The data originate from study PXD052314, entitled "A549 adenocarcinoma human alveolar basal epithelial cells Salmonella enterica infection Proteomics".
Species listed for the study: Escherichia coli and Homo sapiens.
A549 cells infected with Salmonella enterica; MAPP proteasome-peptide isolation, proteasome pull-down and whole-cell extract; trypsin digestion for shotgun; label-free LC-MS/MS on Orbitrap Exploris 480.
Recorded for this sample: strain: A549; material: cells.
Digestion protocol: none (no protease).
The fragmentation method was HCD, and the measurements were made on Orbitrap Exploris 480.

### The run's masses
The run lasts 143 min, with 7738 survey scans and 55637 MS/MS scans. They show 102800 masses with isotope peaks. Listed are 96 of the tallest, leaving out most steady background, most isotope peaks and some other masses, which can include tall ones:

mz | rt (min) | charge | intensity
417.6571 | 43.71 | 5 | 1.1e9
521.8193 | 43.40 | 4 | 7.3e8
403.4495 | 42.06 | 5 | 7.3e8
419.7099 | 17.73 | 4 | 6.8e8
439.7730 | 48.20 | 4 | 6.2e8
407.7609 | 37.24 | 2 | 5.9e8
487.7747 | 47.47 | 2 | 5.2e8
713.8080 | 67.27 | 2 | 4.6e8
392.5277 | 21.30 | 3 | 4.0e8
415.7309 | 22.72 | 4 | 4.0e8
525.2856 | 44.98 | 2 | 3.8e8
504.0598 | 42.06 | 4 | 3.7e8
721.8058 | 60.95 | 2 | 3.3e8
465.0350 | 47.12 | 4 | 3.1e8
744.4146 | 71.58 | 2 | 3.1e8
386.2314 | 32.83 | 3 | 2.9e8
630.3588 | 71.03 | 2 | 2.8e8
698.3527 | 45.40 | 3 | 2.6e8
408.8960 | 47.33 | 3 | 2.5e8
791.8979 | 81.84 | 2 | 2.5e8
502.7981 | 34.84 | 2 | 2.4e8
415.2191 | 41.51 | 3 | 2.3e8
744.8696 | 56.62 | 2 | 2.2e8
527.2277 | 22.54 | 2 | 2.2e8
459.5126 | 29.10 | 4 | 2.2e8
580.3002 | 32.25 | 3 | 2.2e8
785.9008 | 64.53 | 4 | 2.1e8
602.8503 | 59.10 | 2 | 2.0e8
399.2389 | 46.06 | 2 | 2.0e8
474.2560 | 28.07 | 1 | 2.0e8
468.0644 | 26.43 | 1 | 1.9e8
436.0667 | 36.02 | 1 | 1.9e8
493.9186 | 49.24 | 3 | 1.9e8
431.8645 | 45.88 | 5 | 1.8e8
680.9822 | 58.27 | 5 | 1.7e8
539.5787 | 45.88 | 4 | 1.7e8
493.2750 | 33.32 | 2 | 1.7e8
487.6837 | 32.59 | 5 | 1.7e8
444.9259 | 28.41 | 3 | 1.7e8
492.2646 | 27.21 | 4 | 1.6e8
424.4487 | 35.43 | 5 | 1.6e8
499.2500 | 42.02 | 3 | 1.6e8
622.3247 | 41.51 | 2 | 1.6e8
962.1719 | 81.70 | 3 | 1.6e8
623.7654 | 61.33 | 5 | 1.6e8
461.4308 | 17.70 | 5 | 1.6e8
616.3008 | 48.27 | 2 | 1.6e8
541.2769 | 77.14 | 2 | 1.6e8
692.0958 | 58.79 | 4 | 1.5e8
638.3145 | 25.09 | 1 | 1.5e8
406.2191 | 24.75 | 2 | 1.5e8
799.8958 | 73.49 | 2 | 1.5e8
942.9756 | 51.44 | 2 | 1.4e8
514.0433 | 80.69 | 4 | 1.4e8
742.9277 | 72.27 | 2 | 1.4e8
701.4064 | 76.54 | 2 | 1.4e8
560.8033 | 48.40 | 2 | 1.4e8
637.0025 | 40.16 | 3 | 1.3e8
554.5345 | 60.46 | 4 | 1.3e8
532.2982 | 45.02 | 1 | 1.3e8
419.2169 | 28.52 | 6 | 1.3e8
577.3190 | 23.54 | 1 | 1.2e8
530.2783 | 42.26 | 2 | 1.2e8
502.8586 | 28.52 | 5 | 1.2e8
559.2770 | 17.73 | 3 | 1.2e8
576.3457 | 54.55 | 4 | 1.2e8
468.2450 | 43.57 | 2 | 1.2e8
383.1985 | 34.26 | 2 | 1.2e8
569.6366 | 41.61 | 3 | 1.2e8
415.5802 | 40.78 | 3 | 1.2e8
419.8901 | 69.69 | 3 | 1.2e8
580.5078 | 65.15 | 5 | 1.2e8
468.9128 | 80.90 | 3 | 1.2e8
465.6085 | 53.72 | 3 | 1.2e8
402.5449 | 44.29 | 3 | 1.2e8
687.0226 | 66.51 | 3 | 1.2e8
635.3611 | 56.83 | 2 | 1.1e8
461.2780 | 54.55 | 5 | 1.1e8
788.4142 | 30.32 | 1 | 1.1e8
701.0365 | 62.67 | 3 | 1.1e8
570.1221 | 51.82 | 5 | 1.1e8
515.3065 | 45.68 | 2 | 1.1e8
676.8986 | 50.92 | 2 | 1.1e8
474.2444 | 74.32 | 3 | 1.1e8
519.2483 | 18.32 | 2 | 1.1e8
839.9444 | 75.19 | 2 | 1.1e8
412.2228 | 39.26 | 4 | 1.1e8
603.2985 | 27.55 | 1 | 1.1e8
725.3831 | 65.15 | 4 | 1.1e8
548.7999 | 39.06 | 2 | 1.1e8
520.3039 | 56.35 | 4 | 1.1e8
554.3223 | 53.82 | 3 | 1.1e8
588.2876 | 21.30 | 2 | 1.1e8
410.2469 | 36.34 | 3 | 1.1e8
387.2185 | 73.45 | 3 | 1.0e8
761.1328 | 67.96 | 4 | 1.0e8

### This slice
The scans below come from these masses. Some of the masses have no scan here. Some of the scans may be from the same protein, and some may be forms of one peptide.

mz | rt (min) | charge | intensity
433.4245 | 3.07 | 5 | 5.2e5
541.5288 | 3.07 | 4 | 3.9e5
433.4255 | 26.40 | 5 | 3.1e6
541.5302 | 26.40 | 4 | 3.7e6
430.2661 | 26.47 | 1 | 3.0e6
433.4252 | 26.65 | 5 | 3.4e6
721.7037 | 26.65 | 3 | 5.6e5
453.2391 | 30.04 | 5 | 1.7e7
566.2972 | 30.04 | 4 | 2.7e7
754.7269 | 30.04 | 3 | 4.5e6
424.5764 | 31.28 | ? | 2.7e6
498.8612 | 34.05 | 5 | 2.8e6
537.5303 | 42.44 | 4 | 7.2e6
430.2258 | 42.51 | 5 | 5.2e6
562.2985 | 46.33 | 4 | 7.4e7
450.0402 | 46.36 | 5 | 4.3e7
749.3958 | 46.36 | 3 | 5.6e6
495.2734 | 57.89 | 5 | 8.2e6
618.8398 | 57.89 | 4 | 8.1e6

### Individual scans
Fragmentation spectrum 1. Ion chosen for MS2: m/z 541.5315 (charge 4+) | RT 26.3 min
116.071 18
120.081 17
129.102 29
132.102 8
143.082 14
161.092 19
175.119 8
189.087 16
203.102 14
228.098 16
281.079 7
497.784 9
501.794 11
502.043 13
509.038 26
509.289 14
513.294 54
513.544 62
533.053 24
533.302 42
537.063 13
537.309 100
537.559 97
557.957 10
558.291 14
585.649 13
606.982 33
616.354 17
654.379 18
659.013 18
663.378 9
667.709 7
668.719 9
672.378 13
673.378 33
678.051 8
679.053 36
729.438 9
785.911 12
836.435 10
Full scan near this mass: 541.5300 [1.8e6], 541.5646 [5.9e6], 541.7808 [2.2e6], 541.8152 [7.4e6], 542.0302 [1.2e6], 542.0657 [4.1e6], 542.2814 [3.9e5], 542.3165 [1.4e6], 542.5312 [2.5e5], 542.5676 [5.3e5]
Candidate sequences:
1. STGVFTTM(ox)EKAGAHLQGGAKR: 90%
Fragment assignments:
y11^2: 533.30
y17^3: 606.98
a2: 161.09
y19^3: 659.01
y6: 616.35
imm F: 120.08
b3-H2O: 228.10
b2: 189.09
y16^3 13C: 558.29
y15^2: 785.91
y16^3: 557.96
y16^2: 836.44
y7: 729.44
y10^2: 497.78
y1: 175.12

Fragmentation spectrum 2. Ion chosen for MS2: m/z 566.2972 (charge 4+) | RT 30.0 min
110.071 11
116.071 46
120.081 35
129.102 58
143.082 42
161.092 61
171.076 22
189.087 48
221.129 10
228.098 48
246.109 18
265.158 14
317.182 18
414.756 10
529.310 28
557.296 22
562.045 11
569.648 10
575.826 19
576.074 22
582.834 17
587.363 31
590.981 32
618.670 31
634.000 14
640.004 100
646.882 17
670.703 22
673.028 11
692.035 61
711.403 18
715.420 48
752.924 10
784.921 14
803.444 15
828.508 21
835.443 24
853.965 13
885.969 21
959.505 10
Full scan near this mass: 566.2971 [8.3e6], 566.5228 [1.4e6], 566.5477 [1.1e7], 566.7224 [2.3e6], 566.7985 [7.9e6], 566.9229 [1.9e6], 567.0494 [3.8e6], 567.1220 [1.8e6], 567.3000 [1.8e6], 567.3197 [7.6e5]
Against scan 1, this peptide measures about 99.06 Da heavier. The peaks in common include that scan's b2. Moved by the same mass, divided by the ion's charge: that scan's y6 to 715.42 (y7 here), y7 to 828.51 (y8 here), y11^2 to 582.83 (y12^2 here), y15^2 to 835.44 (y16^2 here), y16^2 to 885.97 (y17^2 here).
Candidate sequences:
1. STGVFTTM(ox)EKAGAHLQGGAKRV: 99%
Fragment assignments:
y18^3: 640.00
a2: 161.09
y20^3: 692.04
y7: 715.42
b2: 189.09
b3-H2O: 228.10
imm F: 120.08
y17^3: 590.98
y6: 587.36
y16^2: 835.44
y16^3: 557.30
b2-H2O: 171.08
y17^2: 885.97
y8: 828.51
b3: 246.11
y14^2: 711.40
y13^2: 646.88
y12^2: 582.83
y16-CH4SO^2: 803.44
y15^2: 784.92
y17-CH4SO^2: 853.97
y19^3: 673.03
precursor-NH3^4: 562.05
imm H: 110.07
y8^2: 414.76
y18^2: 959.51
y15-CH4SO^2: 752.92

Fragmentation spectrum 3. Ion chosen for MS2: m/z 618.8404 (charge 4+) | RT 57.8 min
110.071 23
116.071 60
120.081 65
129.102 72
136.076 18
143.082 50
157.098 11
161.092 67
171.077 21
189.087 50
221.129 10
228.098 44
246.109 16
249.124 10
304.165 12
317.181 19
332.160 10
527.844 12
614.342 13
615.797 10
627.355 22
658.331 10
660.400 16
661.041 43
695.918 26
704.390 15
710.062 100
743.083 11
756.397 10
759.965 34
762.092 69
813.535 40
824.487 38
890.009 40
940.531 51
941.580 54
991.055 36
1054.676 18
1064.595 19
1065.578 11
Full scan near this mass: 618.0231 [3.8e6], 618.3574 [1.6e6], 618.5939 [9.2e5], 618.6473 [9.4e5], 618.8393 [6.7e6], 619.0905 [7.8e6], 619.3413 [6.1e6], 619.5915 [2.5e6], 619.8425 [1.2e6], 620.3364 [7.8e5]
Compared with scan 2, this peptide measures about 210.17 Da heavier. The peaks in common include that scan's b2 and b3. Shifted by that mass, divided by the ion's charge: scan 2's y15^2 to 890.01 (y17^2 here), y16^2 to 940.53 (y18^2 here), y16^3 to 627.36 (y18^3 here), y17^2 to 991.06 (y19^2 here), y17^3 to 661.04 (y19^3 here).
Candidate sequences:
1. STGVFTTMEKAGAHLQGGAKRVII: 99%
Fragment assignments:
y20^3: 710.06
GV-CO internal: 129.10
y22^3: 762.09
a2: 161.09
imm F: 120.08
y18^2: 940.53
b2: 189.09
b3-H2O: 228.10
y19^3: 661.04
y17^2: 890.01
y8: 813.54
y16^2: 824.49
y19^2: 991.06
y15^2: 759.97
y14^2: 695.92
imm H: 110.07
y18^3: 627.36
b2-H2O: 171.08
y20^2: 1064.60
y10: 1054.68
b3: 246.11
y13^2: 660.40
precursor-H2O^4: 614.34
y10^2: 527.84
GVF internal: 304.17
y21^3: 743.08
GV internal: 157.10
FT-CO internal: 221.13
b20^3: 658.33
FT internal: 249.12

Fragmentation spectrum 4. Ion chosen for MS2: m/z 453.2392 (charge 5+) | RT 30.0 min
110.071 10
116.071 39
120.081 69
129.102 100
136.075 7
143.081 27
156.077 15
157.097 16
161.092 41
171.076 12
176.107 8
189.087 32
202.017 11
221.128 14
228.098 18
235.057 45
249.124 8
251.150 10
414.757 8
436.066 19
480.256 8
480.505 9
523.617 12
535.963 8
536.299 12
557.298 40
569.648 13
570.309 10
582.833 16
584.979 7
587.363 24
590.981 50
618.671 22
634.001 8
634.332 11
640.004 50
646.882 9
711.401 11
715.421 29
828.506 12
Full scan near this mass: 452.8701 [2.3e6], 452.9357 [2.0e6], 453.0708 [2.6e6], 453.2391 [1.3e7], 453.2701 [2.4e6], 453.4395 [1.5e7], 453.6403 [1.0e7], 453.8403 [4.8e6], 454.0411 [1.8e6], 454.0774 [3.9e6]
Same neutral mass as scan 2, at another charge and at about the same time. Shared peaks include that scan's y8, y8^2, y12^2, y13^2, y14^2, y16^3, y17^3 and y18^3.
Candidate sequences:
1. STGVFTTM(ox)EKAGAHLQGGAKRV: 99%
Fragment assignments:
GV-CO internal: 129.10
imm F: 120.08
y17^3: 590.98
y18^3: 640.00
a2: 161.09
y16^3: 557.30
b2: 189.09
y7: 715.42
y6: 587.36
b3-H2O: 228.10
y12^2: 582.83
GV internal: 157.10
FT-CO internal: 221.13
y15^3: 523.62
y8: 828.51
b2-H2O: 171.08
y14^2: 711.40
imm H: 110.07
HL internal: 251.15
y13^2: 646.88
y8^2: 414.76
FT internal: 249.12

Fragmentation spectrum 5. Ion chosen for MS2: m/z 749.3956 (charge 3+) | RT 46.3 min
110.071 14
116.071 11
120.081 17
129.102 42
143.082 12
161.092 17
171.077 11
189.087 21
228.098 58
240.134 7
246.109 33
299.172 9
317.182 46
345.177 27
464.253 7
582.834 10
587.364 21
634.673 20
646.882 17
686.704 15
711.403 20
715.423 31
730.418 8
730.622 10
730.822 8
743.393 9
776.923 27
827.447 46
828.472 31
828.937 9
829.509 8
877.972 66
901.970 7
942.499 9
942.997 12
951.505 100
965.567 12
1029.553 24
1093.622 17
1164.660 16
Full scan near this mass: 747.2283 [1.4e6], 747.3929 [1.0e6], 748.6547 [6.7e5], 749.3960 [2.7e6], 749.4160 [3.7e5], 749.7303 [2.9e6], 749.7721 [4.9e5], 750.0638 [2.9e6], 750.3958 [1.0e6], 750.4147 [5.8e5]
Compared with scan 4, this peptide measures about 15.99 Da lighter. Recurring here: that scan's b2, y6, y7, y12^2, y13^2 and y14^2.
Candidate sequences:
1. STGVFTTMEKAGAHLQGGAKRV: 99%
Fragment assignments:
y18^2: 951.51
y17^2: 877.97
b3-H2O: 228.10
a4: 317.18
y16^2: 827.45
b3: 246.11
y7: 715.42
y15^2: 776.92
b4: 345.18
y20^2: 1029.55
y6: 587.36
b2: 189.09
y14^2: 711.40
imm F: 120.08
y11: 1093.62
a2: 161.09
y13^2: 646.88
y12: 1164.66
y20^3: 686.70
imm H: 110.07
y18-NH3^2: 943.00
y9: 965.57
b2-H2O: 171.08
y12^2: 582.83
precursor-H2O^3: 743.39
y18-H2O^2: 942.50
LQG internal: 299.17

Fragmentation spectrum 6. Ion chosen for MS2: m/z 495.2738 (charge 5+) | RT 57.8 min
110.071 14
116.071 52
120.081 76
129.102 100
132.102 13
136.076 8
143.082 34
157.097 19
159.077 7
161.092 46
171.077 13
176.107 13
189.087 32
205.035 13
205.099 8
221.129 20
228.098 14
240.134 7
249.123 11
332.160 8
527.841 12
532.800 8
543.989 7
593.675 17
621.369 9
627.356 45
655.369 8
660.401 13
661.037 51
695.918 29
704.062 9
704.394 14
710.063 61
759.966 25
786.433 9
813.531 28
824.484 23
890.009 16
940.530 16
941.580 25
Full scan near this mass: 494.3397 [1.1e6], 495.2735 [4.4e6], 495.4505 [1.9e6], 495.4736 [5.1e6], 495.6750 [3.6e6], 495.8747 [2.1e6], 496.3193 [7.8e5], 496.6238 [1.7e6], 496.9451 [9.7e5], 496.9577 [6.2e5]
Same neutral mass as scan 3, in a different charge state and at about the same time. Recurring here: that scan's y14^2, y15^2, y16^2, y17^2, y18^2, y18^3, y19^3 and y20^3.
Candidate sequences:
1. STGVFTTMEKAGAHLQGGAKRVII: 99%
Fragment assignments:
GV-CO internal: 129.10
imm F: 120.08
y20^3: 710.06
y19^3: 661.04
a2: 161.09
y18^3: 627.36
b2: 189.09
y14^2: 695.92
y8: 813.53
y15^2: 759.97
y16^2: 824.48
FT-CO internal: 221.13
GV internal: 157.10
y17^3: 593.68
y18^2: 940.53
y17^2: 890.01
imm H: 110.07
b3-H2O: 228.10
b2-H2O: 171.08
y13^2: 660.40
y1: 132.10
y10^2: 527.84
FT internal: 249.12
TG internal: 159.08

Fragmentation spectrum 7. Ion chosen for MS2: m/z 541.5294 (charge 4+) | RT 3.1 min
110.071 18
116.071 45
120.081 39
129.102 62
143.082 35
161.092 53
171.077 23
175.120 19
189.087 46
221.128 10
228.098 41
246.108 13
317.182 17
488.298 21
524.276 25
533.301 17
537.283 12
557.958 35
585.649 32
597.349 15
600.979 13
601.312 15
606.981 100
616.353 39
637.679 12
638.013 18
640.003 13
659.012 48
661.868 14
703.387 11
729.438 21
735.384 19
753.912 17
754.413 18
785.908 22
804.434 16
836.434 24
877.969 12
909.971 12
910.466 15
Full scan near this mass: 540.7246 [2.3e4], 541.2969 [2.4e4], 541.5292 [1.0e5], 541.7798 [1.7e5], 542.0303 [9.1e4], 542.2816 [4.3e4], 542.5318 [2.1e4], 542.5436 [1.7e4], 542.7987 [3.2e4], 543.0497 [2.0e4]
The same precursor as scan 1, but 23 min earlier. Recurring here: scan 1's y6, y7, y11^2, y15^2, y16^2, y16^3, y17^3 and y19^3.
Candidate sequences:
1. STGVFTTM(ox)EKAGAHLQGGAKR: 99%
Fragment assignments:
y17^3: 606.98
a2: 161.09
y19^3: 659.01
b2: 189.09
b3-H2O: 228.10
imm F: 120.08
y6: 616.35
y16^3: 557.96
y15^3: 524.28
y16^2: 836.43
b2-H2O: 171.08
y15^2: 785.91
y7: 729.44
y5: 488.30
y1: 175.12
y14^2: 735.38
y15-CH4SO^2 13C: 754.41
imm H: 110.07
y15-CH4SO^2: 753.91
y11^2: 533.30
y16-CH4SO^2: 804.43
y17^2 13C: 910.47
y12^2: 597.35
y13^2: 661.87
b3: 246.11
y18^3: 640.00
y17^2: 909.97
y17-CH4SO^2: 877.97
y14-CH4SO^2: 703.39

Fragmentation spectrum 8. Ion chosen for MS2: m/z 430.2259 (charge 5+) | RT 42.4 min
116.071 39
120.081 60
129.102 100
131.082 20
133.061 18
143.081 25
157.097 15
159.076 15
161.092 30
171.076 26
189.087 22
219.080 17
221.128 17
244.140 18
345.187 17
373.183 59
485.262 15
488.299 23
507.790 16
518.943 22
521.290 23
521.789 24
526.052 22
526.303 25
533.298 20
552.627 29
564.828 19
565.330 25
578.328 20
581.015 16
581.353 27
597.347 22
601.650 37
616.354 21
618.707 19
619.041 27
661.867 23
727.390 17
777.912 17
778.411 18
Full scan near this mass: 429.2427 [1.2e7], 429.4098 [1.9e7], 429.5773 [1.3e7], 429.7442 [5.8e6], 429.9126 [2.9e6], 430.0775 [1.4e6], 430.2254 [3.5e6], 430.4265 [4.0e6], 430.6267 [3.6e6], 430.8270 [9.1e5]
Relative to scan 7, the neutral mass is about 16.00 Da lighter. The peaks in common include scan 7's b2, y5, y6, y11^2, y12^2 and y13^2. Moved by the same mass, divided by the ion's charge: scan 7's y14^2 to 727.39, y15^2 to 777.91, y15^3 to 518.94, y16^3 to 552.63, y17^3 to 601.65.
Candidate sequences:
1. STGVFTTMEKAGAHLQGGAKR: 99%
Fragment assignments:
imm F: 120.08
y17^3: 601.65
a2: 161.09
y16^3: 552.63
b2-H2O: 171.08
y13^2: 661.87
y5: 488.30
y15^3: 518.94
b2: 189.09
y12^2: 597.35
y6: 616.35
y11^2: 533.30
y15^2 13C: 778.41
y14^2: 727.39
y15^2: 777.91
y14^3: 485.26

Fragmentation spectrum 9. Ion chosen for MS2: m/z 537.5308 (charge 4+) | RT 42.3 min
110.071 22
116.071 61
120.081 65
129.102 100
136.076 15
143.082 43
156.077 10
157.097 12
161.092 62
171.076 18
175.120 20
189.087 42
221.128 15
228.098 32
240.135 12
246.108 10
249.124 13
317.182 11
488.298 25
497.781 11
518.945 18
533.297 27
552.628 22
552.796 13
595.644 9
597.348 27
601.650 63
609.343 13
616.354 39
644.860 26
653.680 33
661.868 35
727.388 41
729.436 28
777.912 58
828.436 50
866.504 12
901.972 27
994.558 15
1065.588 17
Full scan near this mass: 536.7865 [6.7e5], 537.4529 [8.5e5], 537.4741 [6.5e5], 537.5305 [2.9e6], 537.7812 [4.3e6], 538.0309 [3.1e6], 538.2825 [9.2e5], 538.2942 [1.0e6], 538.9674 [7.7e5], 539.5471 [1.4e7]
Same neutral mass as scan 8, in a different charge state and at about the same time. The peaks in common include scan 8's y11^2, y12^2, y13^2, y14^2, y15^2, y15^3, y16^3 and y17^3.
Candidate sequences:
1. STGVFTTMEKAGAHLQGGAKR: 99%
Fragment assignments:
GV-CO internal: 129.10
imm F: 120.08
y17^3: 601.65
a2: 161.09
y15^2: 777.91
y16^2: 828.44
b2: 189.09
y14^2: 727.39
y6: 616.35
y13^2: 661.87
y19^3: 653.68
b3-H2O: 228.10
y7: 729.44
y17^2: 901.97
y12^2: 597.35
y11^2: 533.30
y5: 488.30
y16^3: 552.63
imm H: 110.07
y1: 175.12
b2-H2O: 171.08
y15^3: 518.95
y11: 1065.59
y10: 994.56
FT-CO internal: 221.13
FT internal: 249.12
GV internal: 157.10
y8: 866.50
y10^2: 497.78
b3: 246.11

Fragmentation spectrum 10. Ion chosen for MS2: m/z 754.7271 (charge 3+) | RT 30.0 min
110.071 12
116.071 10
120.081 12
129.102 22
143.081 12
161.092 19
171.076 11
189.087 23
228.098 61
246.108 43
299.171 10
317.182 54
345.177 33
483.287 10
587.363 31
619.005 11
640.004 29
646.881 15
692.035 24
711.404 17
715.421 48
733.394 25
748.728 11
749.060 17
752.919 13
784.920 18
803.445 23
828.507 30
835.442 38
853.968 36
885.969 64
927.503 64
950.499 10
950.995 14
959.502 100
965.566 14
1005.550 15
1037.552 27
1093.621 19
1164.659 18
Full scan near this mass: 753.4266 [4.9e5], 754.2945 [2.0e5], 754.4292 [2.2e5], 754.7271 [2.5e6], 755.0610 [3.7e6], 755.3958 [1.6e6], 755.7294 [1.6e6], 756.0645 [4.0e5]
Same neutral mass as scan 4, at another charge and at about the same time. The peaks in common include scan 4's b2, y6, y7, y8, y13^2 and y14^2.
Candidate sequences:
1. STGVFTTM(ox)EKAGAHLQGGAKRV: 99%
Fragment assignments:
y18^2: 959.50
y17^2: 885.97
y18-CH4SO^2: 927.50
b3-H2O: 228.10
a4: 317.18
y7: 715.42
b3: 246.11
y16^2: 835.44
y17-CH4SO^2: 853.97
b4: 345.18
y6: 587.36
y8: 828.51
y20^2: 1037.55
precursor-CH4SO^3: 733.39
y20^3: 692.04
b2: 189.09
y16-CH4SO^2: 803.45
a2: 161.09
y11: 1093.62
y12: 1164.66
y15^2: 784.92
y14^2: 711.40
precursor-H2O^3 13C: 749.06
y20-CH4SO^2: 1005.55
y13^2: 646.88
y9: 965.57
y18-NH3^2: 951.00
y15-CH4SO^2: 752.92
imm F: 120.08
imm H: 110.07
b2-H2O: 171.08
precursor-H2O^3: 748.73
LQG internal: 299.17
y9^2: 483.29
y18-H2O^2: 950.50

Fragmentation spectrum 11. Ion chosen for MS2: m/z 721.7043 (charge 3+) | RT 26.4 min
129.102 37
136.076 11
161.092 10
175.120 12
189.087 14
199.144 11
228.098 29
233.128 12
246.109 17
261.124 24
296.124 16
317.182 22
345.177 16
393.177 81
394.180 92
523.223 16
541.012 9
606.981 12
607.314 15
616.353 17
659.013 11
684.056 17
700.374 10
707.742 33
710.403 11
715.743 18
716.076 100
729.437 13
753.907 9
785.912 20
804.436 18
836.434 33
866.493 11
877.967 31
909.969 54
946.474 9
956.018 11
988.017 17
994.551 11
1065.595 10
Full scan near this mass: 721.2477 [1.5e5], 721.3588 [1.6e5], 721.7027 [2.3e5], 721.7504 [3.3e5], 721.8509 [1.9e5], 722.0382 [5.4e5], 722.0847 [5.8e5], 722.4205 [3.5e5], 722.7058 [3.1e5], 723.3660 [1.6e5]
The same neutral mass as scan 7, in a different charge state, but 23 min later. Recurring here: that scan's b3, y1, y6, y7, y15^2, y16^2, y17^2 and y19^3.
Candidate sequences:
1. STGVFTTM(ox)EKAGAHLQGGAKR: 99%
Fragment assignments:
y17^2: 909.97
y16^2: 836.43
y17-CH4SO^2: 877.97
b3-H2O: 228.10
a4: 317.18
y15^2: 785.91
y16-CH4SO^2: 804.44
b3: 246.11
y19^2: 988.02
y6: 616.35
b4: 345.18
b2: 189.09
y7: 729.44
y1: 175.12
y10: 994.55
y8: 866.49
y19-CH4SO^2: 956.02
y19^3: 659.01
precursor-CH4SO^3: 700.37
y11: 1065.60
a2: 161.09
y15-CH4SO^2: 753.91

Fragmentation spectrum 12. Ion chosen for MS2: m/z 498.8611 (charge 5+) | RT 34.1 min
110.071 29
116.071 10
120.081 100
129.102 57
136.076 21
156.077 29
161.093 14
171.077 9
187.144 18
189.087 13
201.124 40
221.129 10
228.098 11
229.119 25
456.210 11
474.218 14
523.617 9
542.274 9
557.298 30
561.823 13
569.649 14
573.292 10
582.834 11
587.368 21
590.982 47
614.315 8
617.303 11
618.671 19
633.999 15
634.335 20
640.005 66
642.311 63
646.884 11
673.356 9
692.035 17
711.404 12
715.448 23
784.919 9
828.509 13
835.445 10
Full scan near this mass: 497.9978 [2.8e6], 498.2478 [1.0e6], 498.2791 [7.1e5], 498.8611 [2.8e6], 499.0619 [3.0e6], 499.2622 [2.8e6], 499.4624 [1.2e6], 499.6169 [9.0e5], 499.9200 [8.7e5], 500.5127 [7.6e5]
Relative to scan 2, the neutral mass is about 228.11 Da heavier. Recurring here: that scan's y13^2, y14^2, y15^2, y16^2, y16^3, y17^3, y18^3 and y20^3. Shifted by that mass: that scan's b3 to 474.22 (b5 here).
Candidate sequences:
1. VESTGVFTTM(ox)EKAGAHLQGGAKRV: 99%
Fragment assignments:
imm F: 120.08
y18^3: 640.01
y17^3: 590.98
a2: 201.12
y16^3: 557.30
imm H: 110.07
b2: 229.12
y6: 587.37
y20^3: 692.04
b5: 474.22
ST-CO internal: 161.09
ST internal: 189.09
y8: 828.51
y14^2: 711.40
y13^2: 646.88
y12^2: 582.83
b5-H2O: 456.21
b6: 573.29
y16^2: 835.45
y15^3: 523.62
ST-H2O internal: 171.08
y15^2: 784.92

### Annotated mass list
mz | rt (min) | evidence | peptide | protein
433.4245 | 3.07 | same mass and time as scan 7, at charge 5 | STGVFTTM(ox)EKAGAHLQGGAKR | GAPDH
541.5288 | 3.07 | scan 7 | STGVFTTM(ox)EKAGAHLQGGAKR | GAPDH
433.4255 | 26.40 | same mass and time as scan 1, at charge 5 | STGVFTTM(ox)EKAGAHLQGGAKR | GAPDH
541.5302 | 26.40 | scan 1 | STGVFTTM(ox)EKAGAHLQGGAKR | GAPDH
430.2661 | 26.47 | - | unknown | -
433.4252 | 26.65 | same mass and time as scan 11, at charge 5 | STGVFTTM(ox)EKAGAHLQGGAKR | GAPDH
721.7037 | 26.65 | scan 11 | STGVFTTM(ox)EKAGAHLQGGAKR | GAPDH
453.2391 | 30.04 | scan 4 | STGVFTTM(ox)EKAGAHLQGGAKRV | GAPDH
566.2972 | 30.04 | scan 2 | STGVFTTM(ox)EKAGAHLQGGAKRV | GAPDH
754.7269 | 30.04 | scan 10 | STGVFTTM(ox)EKAGAHLQGGAKRV | GAPDH
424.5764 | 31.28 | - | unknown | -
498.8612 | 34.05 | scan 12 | VESTGVFTTM(ox)EKAGAHLQGGAKRV | GAPDH
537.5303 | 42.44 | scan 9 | STGVFTTMEKAGAHLQGGAKR | GAPDH
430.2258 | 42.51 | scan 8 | STGVFTTMEKAGAHLQGGAKR | GAPDH
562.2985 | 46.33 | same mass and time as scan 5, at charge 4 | STGVFTTMEKAGAHLQGGAKRV | GAPDH
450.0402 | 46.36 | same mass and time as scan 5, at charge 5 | STGVFTTMEKAGAHLQGGAKRV | GAPDH
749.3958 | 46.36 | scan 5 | STGVFTTMEKAGAHLQGGAKRV | GAPDH
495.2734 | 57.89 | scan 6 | STGVFTTMEKAGAHLQGGAKRVII | GAPDH
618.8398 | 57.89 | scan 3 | STGVFTTMEKAGAHLQGGAKRVII | GAPDH

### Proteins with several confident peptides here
- Scans 1, 2, 3, 4, 5, 6, 7, 8, 9, 10, 11 and 12: 4 peptides of Glyceraldehyde-3-phosphate dehydrogenase (GAPDH, P04406). These scans cover residues 96-121 of its 335 residues.